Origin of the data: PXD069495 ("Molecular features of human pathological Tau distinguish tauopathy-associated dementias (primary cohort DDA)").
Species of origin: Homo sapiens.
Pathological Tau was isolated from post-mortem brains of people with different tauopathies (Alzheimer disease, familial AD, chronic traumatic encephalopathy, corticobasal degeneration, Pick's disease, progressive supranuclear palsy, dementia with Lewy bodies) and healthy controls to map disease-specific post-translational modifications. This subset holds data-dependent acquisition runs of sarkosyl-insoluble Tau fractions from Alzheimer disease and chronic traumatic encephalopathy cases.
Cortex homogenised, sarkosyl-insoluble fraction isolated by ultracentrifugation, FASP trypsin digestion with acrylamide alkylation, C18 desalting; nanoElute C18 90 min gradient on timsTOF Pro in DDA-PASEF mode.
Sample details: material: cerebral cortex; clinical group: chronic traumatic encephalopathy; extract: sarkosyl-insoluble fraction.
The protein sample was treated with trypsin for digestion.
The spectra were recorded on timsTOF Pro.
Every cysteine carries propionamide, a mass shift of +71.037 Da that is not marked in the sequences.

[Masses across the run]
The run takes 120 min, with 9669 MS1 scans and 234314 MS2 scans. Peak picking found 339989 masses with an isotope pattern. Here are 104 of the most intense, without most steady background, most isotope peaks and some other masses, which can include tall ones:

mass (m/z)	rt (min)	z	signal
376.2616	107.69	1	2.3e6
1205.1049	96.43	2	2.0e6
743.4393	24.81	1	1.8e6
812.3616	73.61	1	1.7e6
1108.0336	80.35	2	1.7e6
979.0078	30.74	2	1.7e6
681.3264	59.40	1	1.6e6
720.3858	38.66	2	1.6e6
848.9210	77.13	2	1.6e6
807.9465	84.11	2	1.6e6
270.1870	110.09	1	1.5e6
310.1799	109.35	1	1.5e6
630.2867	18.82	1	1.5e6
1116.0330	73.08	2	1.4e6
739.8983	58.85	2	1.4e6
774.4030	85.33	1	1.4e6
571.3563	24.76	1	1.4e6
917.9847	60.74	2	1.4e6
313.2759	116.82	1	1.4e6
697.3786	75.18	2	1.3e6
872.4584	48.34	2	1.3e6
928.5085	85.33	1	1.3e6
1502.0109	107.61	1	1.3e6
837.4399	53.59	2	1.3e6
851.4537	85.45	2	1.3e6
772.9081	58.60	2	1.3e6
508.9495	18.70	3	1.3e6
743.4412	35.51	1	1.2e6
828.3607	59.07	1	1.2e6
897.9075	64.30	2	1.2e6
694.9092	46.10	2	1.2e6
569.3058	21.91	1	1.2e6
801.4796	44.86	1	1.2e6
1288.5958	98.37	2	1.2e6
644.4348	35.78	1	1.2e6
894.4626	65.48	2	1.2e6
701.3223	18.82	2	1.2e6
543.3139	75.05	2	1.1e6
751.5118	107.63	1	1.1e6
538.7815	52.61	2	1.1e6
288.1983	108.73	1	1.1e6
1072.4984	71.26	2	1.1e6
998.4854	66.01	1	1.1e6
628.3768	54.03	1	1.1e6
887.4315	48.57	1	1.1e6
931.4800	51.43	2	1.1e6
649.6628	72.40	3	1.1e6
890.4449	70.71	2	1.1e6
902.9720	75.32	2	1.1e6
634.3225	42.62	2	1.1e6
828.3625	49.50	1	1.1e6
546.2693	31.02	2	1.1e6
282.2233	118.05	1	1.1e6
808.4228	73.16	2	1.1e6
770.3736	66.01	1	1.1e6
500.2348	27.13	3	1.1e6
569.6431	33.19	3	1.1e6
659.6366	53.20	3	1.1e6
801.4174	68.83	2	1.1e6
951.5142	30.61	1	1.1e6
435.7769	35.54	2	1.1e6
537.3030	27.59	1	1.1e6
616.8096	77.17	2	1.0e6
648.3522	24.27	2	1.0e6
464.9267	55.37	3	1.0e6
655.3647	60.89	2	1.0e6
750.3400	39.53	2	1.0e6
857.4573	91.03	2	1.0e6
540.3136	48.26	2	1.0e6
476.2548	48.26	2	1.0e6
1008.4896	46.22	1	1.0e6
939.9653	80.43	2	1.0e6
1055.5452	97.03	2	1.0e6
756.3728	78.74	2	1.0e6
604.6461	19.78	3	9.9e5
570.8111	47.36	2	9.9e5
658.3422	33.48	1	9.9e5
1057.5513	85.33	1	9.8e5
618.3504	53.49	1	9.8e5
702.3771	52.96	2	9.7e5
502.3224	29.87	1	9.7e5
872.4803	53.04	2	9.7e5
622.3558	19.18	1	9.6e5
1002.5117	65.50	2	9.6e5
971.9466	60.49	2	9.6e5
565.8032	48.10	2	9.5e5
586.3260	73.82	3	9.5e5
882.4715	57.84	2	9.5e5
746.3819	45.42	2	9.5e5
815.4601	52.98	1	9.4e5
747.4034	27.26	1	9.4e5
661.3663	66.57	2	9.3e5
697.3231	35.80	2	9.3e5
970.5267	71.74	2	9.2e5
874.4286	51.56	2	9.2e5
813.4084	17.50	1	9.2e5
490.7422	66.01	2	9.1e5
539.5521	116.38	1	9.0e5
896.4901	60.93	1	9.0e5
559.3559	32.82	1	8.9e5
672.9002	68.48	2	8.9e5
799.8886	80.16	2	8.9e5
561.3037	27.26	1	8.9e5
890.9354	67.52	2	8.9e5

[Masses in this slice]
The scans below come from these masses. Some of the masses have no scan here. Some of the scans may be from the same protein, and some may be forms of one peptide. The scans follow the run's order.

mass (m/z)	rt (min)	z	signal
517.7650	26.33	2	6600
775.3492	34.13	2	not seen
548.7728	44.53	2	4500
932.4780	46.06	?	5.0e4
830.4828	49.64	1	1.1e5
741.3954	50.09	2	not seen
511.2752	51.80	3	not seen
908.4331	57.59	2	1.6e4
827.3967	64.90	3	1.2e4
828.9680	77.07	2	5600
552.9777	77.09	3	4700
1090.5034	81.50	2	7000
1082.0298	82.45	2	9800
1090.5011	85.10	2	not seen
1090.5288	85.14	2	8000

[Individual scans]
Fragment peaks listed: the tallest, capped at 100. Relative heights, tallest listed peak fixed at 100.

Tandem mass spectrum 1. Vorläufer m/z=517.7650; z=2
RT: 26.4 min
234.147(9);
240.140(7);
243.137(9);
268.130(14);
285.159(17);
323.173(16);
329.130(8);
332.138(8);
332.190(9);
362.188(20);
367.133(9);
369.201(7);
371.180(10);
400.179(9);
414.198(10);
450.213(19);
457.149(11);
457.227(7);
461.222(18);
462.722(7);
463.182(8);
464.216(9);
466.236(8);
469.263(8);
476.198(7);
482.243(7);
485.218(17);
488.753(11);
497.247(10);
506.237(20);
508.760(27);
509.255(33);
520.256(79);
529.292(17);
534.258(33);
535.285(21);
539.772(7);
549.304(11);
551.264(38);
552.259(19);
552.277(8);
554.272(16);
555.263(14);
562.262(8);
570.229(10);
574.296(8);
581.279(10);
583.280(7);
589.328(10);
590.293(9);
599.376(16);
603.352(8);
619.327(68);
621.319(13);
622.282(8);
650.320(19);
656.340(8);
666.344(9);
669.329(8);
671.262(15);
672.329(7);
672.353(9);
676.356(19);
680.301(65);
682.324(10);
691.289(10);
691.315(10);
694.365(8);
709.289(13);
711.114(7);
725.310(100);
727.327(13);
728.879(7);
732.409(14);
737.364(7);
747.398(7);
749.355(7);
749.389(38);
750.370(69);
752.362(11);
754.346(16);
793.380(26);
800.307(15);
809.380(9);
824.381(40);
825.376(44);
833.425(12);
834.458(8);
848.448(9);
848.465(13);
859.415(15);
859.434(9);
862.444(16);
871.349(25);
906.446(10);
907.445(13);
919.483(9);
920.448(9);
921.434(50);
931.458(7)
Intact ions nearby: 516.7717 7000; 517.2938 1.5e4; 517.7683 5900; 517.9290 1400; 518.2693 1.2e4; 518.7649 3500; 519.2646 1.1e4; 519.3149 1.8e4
Candidates, best first: none found

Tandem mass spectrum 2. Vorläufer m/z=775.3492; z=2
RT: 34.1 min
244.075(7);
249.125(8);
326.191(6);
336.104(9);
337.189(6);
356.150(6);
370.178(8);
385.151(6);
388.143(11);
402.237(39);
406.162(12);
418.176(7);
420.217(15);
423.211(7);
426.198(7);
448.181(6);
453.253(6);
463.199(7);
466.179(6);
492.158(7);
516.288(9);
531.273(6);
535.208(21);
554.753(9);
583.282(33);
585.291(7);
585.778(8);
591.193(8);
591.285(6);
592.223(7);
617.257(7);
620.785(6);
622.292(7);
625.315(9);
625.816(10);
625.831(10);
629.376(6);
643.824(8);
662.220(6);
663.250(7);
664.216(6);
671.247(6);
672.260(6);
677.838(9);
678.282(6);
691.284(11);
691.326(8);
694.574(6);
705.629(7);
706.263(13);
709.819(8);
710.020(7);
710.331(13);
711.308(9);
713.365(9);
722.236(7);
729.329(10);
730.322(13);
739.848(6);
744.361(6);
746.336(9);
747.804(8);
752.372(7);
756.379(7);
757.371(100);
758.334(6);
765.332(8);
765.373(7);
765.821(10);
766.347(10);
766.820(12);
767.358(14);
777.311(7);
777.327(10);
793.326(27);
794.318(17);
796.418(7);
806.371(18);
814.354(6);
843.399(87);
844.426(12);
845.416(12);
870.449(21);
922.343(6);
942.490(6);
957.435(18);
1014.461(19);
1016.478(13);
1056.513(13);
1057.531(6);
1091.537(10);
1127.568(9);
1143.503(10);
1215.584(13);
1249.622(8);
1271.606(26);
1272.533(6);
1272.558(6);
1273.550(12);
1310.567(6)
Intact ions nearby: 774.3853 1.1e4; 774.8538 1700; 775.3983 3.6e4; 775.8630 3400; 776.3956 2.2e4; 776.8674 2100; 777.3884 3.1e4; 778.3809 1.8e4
Candidates, best first:
  MM[Oxidation]GSADALPEEPSAK [weak, 60%]
  M[Oxidation]MGSADALPEEPSAK [weak, 40%]
Positional isomers that this scan does not fully resolve.
Fragments explained for the leading candidate: 336.10 = b3, 370.18 = y7-H2O++, 402.24 = y4, 531.27 = y5, 591.19 = b6-H2O, 662.22 = b7-H2O, 709.82 = y14++, 757.37 = y7, 766.35 = p-H2O++, 766.82 = p-NH3++, 793.33 = b8, 870.45 = y8, 1056.51 = y10, 1127.57 = y11, 1271.61 = y13

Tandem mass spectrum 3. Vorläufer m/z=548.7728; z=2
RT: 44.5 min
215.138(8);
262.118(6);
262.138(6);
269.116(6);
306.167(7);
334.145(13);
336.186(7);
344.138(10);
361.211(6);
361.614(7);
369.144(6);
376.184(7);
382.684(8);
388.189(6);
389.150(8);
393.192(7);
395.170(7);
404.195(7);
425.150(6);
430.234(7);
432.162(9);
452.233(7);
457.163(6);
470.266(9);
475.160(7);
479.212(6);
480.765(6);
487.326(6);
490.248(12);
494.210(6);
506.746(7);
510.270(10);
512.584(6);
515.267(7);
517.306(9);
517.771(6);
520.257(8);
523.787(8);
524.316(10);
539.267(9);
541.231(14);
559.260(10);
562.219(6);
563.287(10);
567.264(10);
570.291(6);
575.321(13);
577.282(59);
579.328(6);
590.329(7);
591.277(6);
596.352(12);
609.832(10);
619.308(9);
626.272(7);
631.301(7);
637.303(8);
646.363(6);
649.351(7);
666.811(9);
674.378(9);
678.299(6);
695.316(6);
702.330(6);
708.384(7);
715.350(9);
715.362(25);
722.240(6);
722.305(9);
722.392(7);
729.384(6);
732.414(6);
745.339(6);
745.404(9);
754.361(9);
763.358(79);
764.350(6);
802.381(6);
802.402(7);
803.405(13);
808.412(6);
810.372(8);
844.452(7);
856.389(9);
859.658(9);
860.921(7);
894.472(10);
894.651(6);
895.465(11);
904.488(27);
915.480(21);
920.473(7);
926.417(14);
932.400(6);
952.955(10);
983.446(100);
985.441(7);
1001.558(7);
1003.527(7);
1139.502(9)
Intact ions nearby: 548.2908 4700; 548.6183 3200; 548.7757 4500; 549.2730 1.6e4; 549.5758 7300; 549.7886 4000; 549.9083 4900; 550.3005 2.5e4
Candidates, best first:
  IGYWSEVDK [very strong, 99%]
Peaks accounted for: 262.14 = y2, 361.21 = y3, 490.25 = y4, 520.26 = b4, 577.28 = y5, 745.34 = y6-H2O, 763.36 = y6, 926.42 = y7, 932.40 = b8-H2O, 983.45 = y8

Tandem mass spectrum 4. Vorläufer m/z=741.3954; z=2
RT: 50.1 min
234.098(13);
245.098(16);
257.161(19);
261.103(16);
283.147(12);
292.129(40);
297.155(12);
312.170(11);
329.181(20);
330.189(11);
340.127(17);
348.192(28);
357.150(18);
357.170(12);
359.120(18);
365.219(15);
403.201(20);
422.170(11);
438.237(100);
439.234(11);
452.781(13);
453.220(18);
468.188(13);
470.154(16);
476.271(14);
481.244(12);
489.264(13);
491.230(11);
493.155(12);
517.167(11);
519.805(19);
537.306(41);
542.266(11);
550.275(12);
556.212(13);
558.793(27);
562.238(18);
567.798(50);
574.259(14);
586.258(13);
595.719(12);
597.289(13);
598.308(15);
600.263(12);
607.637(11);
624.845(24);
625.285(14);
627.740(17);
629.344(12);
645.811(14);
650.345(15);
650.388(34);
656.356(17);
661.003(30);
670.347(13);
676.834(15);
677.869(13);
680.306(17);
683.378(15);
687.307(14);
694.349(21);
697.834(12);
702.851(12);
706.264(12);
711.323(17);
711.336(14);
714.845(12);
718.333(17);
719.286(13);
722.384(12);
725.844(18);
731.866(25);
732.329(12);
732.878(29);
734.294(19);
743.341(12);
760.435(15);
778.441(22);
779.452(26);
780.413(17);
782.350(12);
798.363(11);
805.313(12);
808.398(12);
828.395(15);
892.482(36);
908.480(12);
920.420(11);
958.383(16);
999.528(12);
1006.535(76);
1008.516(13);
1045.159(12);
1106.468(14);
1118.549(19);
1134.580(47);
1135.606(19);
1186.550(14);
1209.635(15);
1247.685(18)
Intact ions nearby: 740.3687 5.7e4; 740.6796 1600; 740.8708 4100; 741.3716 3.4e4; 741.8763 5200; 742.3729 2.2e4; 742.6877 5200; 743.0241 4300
Candidates, best first:
  FSIQNNQLVYQK [very strong, 99%]
Peaks accounted for: 257.16 = y2-H2O, 329.18 = SIQ internal, 348.19 = b3, 357.15 = QNN internal, 438.24 = y3, 537.31 = y4, 567.80 = y9++, 650.39 = y5, 687.31 = b6-NH3, 732.88 = p-NH3++, 778.44 = y6, 892.48 = y7, 1006.54 = y8, 1134.58 = y9, 1247.69 = y10

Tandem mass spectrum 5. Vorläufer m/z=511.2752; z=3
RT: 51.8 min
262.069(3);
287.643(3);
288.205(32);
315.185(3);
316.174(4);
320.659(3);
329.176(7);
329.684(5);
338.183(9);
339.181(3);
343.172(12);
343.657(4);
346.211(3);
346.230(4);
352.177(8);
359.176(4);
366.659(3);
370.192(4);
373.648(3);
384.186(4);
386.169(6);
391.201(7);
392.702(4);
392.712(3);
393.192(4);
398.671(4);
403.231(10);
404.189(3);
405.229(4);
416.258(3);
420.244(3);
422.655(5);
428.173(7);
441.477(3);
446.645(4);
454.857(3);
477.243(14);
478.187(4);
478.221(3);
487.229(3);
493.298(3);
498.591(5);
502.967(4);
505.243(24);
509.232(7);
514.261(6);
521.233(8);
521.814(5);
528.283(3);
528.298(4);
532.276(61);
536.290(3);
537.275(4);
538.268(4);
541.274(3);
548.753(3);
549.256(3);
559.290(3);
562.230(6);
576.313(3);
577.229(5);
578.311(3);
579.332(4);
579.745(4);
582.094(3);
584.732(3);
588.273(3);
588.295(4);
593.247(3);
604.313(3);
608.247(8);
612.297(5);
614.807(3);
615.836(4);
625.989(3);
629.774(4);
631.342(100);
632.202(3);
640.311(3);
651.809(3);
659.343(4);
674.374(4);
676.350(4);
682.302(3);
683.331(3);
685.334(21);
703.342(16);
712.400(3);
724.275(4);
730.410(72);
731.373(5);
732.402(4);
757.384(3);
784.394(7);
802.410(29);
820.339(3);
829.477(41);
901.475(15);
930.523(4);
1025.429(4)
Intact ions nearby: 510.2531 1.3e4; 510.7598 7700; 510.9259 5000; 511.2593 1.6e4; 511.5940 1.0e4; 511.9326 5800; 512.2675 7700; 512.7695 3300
Candidates, best first:
  FKDNPTVVVEDLR [very strong, 99%]
Peaks accounted for: 288.21 = y2, 316.17 = y5++, 343.17 = b6-H2O++, 343.66 = b6-NH3++, 352.18 = b6++, 391.20 = b3, 392.70 = b7-H2O++, 393.19 = b7-NH3++, 403.23 = y3, 487.23 = b4-H2O, 505.24 = b4, 514.26 = y4-H2O, 532.28 = y4, 631.34 = y5, 685.33 = b6-H2O, 703.34 = b6, 712.40 = y6-H2O, 730.41 = y6, 784.39 = b7-H2O, 802.41 = b7, 829.48 = y7, 901.48 = b8, 930.52 = y8

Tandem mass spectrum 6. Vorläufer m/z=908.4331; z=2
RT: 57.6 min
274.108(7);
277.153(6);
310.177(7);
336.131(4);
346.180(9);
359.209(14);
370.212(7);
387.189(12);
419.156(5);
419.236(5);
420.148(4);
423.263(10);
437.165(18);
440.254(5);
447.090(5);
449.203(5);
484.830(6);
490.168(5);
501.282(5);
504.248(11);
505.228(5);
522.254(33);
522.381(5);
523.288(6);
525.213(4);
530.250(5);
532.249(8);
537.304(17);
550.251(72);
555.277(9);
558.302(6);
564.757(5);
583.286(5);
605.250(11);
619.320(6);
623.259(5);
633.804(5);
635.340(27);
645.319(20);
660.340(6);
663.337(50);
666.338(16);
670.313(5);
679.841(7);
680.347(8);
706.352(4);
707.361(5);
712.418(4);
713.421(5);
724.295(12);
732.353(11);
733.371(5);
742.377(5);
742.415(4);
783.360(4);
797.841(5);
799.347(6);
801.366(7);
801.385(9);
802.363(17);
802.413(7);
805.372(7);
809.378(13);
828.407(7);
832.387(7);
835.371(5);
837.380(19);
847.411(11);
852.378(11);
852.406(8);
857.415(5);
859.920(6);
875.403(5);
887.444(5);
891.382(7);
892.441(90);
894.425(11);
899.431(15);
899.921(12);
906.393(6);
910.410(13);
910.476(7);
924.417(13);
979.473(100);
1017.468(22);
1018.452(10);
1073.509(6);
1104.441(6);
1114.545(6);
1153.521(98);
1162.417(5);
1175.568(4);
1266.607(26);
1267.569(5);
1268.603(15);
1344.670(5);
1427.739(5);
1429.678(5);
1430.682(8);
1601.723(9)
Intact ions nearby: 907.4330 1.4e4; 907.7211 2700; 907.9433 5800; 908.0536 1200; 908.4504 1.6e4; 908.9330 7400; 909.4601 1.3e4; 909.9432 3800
Candidates, best first:
  ITGDYLCSPEENIYK [very strong, 99%]
Peaks accounted for: 310.18 = y2, 387.19 = b4, 423.26 = y3, 437.17 = TGDY internal, 449.20 = GDYL internal, 522.25 = a5, 532.25 = b5-H2O, 537.30 = y4, 550.25 = b5, 633.80 = y10++, 635.34 = a6, 645.32 = b6-H2O, 663.34 = b6, 666.34 = y5, 801.37 = y13++, 837.38 = b7, 875.40 = y7-NH3, 892.44 = y7, 899.43 = p-H2O++, 899.92 = p-NH3++, 906.39 = b8-H2O, 924.42 = b8, 979.47 = y8, 1153.52 = y9, 1266.61 = y10, 1429.68 = y11, 1430.68 = y11 iso1, 1601.72 = y13

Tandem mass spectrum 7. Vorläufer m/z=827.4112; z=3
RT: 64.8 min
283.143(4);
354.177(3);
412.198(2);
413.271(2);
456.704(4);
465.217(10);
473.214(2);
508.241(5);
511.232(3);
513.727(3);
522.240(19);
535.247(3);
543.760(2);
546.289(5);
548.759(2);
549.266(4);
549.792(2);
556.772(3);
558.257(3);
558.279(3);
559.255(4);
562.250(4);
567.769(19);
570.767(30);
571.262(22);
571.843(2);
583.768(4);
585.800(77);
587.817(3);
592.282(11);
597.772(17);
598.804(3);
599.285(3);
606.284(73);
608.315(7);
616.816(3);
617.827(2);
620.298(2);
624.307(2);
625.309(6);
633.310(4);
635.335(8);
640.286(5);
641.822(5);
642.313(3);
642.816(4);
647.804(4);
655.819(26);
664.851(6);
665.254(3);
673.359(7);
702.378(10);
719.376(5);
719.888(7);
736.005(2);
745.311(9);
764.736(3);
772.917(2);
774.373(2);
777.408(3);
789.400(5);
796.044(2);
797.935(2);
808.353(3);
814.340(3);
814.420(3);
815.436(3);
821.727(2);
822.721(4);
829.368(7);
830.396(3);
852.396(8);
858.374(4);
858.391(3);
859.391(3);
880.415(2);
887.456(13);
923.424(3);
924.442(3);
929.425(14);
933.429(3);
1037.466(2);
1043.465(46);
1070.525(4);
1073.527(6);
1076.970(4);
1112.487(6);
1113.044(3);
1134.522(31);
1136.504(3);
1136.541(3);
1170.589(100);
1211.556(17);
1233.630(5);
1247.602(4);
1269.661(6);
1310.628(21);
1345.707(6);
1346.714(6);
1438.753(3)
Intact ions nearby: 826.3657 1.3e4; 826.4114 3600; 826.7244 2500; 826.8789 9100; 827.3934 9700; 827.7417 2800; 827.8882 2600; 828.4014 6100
Candidates, best first:
  RGNAGDCLANPAVPWGQGVEIER [very strong, 99%]
Peaks accounted for: 354.18 = ANPA internal, 456.70 = b9-NH3++, 465.22 = b9++, 513.73 = b10-NH3++, 522.24 = b10++, 546.29 = y4, 562.25 = b11-NH3++, 570.77 = b11++, 571.26 = b6, 585.80 = y10++, 597.77 = b12-NH3++, 606.28 = b12++, 608.32 = PAVPWG internal, 625.31 = PWGQGV internal, 635.34 = y11++, 655.82 = b13++, 702.38 = y6, 719.38 = y13++, 745.31 = b7, 821.73 = p-NH3+++, 830.40 = a8, 858.39 = b8, 887.46 = y8, 929.43 = b9, 1043.47 = b10, 1073.53 = y9, 1170.59 = y10, 1211.56 = b12, 1269.66 = y11, 1310.63 = b13

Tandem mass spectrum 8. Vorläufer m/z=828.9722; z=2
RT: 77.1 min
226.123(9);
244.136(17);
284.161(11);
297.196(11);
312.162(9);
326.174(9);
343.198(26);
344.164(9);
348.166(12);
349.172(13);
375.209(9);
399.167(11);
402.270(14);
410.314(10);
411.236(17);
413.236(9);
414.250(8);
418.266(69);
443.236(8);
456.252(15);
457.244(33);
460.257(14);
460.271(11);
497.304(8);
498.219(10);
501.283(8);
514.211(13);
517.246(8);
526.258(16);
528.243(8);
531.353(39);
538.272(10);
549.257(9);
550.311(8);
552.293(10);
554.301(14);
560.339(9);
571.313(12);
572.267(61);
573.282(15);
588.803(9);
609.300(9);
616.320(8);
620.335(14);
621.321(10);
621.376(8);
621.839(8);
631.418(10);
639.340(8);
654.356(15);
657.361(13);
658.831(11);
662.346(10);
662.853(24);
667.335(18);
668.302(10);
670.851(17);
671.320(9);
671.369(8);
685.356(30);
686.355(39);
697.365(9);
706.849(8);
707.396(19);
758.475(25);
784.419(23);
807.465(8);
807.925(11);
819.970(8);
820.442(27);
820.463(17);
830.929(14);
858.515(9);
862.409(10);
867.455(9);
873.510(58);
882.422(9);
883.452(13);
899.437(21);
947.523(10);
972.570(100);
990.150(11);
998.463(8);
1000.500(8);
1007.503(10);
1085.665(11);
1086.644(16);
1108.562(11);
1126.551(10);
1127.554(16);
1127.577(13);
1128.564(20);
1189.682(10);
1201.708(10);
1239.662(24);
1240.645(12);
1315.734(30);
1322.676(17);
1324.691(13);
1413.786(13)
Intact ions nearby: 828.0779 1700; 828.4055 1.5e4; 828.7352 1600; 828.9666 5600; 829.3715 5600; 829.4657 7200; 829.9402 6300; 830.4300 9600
Candidates, best first:
  DKVNDIVDQVITIGK [very strong, 99%]
Peaks accounted for: 226.12 = b2-H2O, 326.17 = b3-NH3, 343.20 = b3, 418.27 = y4, 457.24 = b4, 531.35 = y5, 572.27 = b5, 620.34 = b11++, 657.36 = a6, 662.35 = b12-NH3++, 667.34 = b6-H2O, 670.85 = b12++, 685.36 = b6, 707.40 = y13++, 758.48 = y7, 784.42 = b7, 819.97 = p-H2O++, 820.44 = p-NH3++, 873.51 = y8, 882.42 = b8-NH3, 899.44 = b8, 972.57 = y9, 1085.67 = y10, 1108.56 = b10-H2O, 1239.66 = b11, 1322.68 = b12-H2O, 1413.79 = y13

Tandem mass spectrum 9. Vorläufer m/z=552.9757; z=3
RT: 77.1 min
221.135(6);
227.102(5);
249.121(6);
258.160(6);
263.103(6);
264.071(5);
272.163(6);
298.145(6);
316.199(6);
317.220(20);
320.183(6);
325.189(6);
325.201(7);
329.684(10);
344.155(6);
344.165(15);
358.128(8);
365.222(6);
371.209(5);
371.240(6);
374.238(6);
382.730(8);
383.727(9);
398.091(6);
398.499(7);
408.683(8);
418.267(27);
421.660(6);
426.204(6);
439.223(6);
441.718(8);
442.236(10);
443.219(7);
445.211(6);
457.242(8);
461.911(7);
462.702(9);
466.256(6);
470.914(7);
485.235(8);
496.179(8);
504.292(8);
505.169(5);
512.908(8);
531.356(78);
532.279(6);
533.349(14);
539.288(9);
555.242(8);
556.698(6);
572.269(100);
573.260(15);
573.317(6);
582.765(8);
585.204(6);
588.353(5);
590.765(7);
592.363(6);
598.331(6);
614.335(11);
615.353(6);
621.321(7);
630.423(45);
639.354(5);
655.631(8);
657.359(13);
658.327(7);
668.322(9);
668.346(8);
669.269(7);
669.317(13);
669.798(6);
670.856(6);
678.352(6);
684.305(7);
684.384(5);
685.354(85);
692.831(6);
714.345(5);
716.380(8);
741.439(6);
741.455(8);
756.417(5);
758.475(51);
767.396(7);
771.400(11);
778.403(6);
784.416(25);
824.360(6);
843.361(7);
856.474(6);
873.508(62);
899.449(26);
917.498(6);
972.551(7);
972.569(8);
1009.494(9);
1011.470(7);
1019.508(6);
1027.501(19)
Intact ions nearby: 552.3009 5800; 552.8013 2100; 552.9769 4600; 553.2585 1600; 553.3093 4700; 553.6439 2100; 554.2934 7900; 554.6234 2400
Same neutral mass as scan 8, in a different charge state and at about the same time. Recurring here: that scan's b7, b8, b12++, y4, y5, y7, y8 and y9.
Candidates, best first:
  DKVNDIVDQVITIGK [very strong, 99%]
Peaks accounted for: 227.10 = b2-NH3, 272.16 = TIG internal, 317.22 = y3, 325.19 = b3-H2O, 418.27 = y4, 439.22 = b4-H2O, 441.72 = b8-NH3++, 457.24 = b4, 531.36 = y5, 555.24 = b5-NH3, 572.27 = b5, 630.42 = y6, 657.36 = a6, 668.32 = b6-NH3, 670.86 = b12++, 685.35 = b6, 741.46 = y7-NH3, 758.48 = y7, 767.40 = b7-NH3, 784.42 = b7, 856.47 = y8-NH3, 873.51 = y8, 899.45 = b8, 972.57 = y9, 1009.49 = b9-H2O, 1027.50 = b9

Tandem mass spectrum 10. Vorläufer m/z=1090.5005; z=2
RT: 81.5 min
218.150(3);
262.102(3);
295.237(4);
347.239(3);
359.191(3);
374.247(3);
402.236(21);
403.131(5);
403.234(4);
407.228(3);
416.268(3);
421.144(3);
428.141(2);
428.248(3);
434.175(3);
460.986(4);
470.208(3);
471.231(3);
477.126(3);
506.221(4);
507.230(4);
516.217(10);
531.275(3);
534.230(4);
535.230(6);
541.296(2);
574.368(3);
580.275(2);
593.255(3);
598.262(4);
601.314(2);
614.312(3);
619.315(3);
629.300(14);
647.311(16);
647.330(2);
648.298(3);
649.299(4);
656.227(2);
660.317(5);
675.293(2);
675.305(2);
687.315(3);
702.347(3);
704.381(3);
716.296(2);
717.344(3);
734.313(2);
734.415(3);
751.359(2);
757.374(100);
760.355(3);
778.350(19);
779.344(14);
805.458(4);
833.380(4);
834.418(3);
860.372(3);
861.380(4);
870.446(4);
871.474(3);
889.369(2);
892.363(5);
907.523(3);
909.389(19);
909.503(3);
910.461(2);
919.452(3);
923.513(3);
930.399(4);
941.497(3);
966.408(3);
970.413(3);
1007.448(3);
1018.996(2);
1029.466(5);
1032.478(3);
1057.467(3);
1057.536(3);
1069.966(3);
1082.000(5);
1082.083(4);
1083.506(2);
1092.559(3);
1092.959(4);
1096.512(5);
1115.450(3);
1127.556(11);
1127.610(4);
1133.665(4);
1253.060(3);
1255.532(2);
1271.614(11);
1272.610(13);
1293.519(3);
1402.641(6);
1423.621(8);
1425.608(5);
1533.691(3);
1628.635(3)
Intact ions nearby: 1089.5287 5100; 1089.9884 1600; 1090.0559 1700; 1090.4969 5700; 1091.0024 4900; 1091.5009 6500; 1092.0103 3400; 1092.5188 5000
Candidates, best first:
  N[Deamidated]GM[Oxidation]TLLMMGSADALPEEPSAK [very strong, 98%]
Peaks accounted for: 218.15 = y2, 402.24 = y4, 403.13 = b4-H2O, 421.14 = b4, 516.22 = b5-H2O, 531.28 = y5, 534.23 = b5, 619.32 = a6, 629.30 = b6-H2O, 647.31 = b6, 660.32 = y6, 757.37 = y7, 778.35 = b7, 870.45 = y8, 892.36 = b8-NH3, 909.39 = b8, 941.50 = y9, 966.41 = b9, 1082.00 = p-NH3++, 1127.56 = y11, 1271.61 = y13, 1272.61 = y13 iso1, 1293.52 = b13-NH3, 1402.64 = y14, 1423.62 = b14, 1533.69 = y15

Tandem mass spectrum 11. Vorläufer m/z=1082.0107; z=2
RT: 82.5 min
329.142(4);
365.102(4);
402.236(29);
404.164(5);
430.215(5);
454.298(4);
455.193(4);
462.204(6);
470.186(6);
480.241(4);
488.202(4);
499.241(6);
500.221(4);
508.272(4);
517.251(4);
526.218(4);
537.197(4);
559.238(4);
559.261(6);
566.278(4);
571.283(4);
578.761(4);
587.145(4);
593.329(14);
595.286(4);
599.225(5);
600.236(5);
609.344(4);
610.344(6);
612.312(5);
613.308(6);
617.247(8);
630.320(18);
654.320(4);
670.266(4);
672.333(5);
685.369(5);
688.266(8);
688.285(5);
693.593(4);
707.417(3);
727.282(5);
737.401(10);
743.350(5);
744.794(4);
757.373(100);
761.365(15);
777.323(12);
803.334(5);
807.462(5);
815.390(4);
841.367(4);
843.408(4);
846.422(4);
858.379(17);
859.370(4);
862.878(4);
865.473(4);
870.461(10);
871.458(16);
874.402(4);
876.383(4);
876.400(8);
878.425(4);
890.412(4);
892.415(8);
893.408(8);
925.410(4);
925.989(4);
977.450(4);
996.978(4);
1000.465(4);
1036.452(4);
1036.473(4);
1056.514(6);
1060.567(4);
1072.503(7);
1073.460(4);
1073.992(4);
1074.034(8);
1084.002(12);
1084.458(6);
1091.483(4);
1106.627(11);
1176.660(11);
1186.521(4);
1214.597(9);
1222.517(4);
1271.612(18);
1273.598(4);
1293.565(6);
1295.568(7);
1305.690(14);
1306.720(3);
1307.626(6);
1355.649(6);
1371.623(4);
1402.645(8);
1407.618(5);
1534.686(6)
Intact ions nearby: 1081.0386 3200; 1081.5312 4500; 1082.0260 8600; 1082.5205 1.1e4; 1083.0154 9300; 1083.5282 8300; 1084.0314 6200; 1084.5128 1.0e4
Against scan 10, the neutral mass is about 16.98 Da lighter. Recurring here: that scan's y4, y7, y8, y13 and y14. Shifted by that mass: that scan's b4 to 404.16, b5 to 517.25, b6 to 630.32, b7 to 761.37, b8 to 892.42.
Candidates, best first:
  NGMTLLMMGSADALPEEPSAK [very strong, 99%]
Peaks accounted for: 402.24 = y4, 404.16 = b4, 499.24 = b5-H2O, 500.22 = b5-NH3, 517.25 = b5, 612.31 = b6-H2O, 613.31 = b6-NH3, 630.32 = b6, 743.35 = b7-H2O, 757.37 = y7, 761.37 = b7, 815.39 = y16-NH3++, 870.46 = y8, 874.40 = b8-H2O, 892.42 = b8, 1036.47 = b10, 1056.51 = y10, 1214.60 = y12, 1222.52 = b12, 1271.61 = y13, 1293.57 = b13, 1402.65 = y14
Probable co-eluting peptide: ETQEEAGIEAGQLTIIEGFK, 2+, precursor 1082.05. Ions: 488.20 = b4, 593.33 = y5, 617.25 = b5, 807.46 = y7, 1176.66 = y11

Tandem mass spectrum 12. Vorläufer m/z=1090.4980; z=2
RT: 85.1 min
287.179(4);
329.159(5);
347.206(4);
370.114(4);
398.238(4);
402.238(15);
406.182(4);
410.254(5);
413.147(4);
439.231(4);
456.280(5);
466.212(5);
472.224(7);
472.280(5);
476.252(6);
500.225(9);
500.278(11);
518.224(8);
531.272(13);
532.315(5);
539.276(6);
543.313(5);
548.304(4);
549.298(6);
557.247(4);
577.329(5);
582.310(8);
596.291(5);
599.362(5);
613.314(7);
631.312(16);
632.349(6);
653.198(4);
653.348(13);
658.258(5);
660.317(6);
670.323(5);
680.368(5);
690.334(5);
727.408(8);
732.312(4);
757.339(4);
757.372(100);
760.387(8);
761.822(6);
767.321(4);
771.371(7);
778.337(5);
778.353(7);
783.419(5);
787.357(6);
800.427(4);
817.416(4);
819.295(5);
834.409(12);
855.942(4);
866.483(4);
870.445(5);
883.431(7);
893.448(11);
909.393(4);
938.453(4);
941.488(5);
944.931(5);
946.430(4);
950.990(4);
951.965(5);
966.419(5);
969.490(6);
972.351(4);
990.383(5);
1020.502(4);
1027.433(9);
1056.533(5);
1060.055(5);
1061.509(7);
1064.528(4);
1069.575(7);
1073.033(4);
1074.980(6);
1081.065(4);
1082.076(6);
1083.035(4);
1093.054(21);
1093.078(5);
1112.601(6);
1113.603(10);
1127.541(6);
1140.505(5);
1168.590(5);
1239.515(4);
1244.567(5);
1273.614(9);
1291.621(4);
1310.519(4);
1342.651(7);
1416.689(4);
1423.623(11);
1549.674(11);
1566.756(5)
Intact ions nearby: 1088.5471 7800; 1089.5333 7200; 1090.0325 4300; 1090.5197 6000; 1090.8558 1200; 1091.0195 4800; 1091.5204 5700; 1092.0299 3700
The same precursor as scan 10, but 4 min later. A modification may sit on another residue here, which would move the fragments between the two sites. The peaks in common include that scan's b14, y4, y5, y6, y7, y8, y9 and y11.
Candidates, best first:
  N[Deamidated]GMTLLM[Oxidation]MGSADALPEEPSAK [moderate, 65%]
  N[Deamidated]GMTLLMM[Oxidation]GSADALPEEPSAK [very weak, 30%]
Positional isomers that this scan does not fully resolve.
Fragments explained for the leading candidate: 402.24 = y4, 500.23 = b5-H2O, 518.22 = b5, 531.27 = y5, 631.31 = b6, 660.32 = y6, 757.37 = y7, 778.35 = b7, 870.45 = y8, 909.39 = b8, 941.49 = y9, 966.42 = b9, 1056.53 = y10, 1127.54 = y11, 1239.52 = b12, 1310.52 = b13, 1423.62 = b14, 1549.67 = y15

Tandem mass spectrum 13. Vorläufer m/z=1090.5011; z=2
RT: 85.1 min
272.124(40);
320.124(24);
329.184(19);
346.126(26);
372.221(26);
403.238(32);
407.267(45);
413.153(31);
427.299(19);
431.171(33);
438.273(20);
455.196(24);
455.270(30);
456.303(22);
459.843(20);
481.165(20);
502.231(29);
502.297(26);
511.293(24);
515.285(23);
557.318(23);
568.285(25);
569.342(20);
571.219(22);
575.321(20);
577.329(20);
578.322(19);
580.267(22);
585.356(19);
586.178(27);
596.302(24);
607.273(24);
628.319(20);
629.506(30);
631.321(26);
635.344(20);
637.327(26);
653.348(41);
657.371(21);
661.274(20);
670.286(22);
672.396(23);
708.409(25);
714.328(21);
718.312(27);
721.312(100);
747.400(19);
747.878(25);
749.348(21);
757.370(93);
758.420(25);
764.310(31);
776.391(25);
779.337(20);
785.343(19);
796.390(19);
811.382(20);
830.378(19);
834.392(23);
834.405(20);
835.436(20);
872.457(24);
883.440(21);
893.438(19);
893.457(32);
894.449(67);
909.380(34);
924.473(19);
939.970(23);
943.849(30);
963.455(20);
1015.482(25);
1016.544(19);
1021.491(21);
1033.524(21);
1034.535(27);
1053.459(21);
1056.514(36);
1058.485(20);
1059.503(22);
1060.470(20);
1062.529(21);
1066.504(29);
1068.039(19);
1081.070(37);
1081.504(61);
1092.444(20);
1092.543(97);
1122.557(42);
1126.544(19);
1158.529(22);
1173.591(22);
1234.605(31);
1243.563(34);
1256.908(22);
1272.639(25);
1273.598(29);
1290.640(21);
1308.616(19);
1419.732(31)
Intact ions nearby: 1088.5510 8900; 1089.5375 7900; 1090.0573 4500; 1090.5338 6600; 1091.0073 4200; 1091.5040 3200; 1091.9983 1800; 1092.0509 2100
Candidates, best first: not identified

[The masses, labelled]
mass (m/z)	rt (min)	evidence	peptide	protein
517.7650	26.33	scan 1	unlabelled	-
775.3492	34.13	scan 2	MM[Oxidation]GSADALPEEPSAK (site uncertain)	USP14
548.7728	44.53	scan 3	IGYWSEVDK	GRIA2
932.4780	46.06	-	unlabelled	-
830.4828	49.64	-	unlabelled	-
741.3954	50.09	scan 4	FSIQNNQLVYQK	ACAP2
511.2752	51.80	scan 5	FKDNPTVVVEDLR	ACAP2
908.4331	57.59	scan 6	ITGDYLCSPEENIYK	UNC119
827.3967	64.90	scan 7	RGNAGDCLANPAVPWGQGVEIER	GRIA2
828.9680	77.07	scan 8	DKVNDIVDQVITIGK	GRIA2
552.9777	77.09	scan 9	DKVNDIVDQVITIGK	GRIA2
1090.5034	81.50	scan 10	N[Deamidated]GM[Oxidation]TLLMMGSADALPEEPSAK	USP14
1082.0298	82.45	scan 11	NGMTLLMMGSADALPEEPSAK	USP14
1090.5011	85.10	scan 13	unlabelled	-
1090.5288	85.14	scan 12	N[Deamidated]GMTLLM[Oxidation]MGSADALPEEPSAK (site uncertain)	USP14

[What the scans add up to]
- Scans 2, 10, 11 and 12: 2 peptides of Ubiquitin carboxyl-terminal hydrolase 14 (USP14, P54578). These scans cover residues 65-85 of its 494 residues.
- Scans 3, 7, 8 and 9: 3 peptides of Glutamate receptor 2 (GRIA2, P42262). These scans cover residues 214-228, 324-346 and 386-394 of its 883 residues.
- Scans 4 and 5: 2 peptides of Arf-GAP with coiled-coil, ANK repeat and PH domain-containing protein 2 (ACAP2, Q15057). These scans cover residues 289-300 and 302-314 of its 778 residues.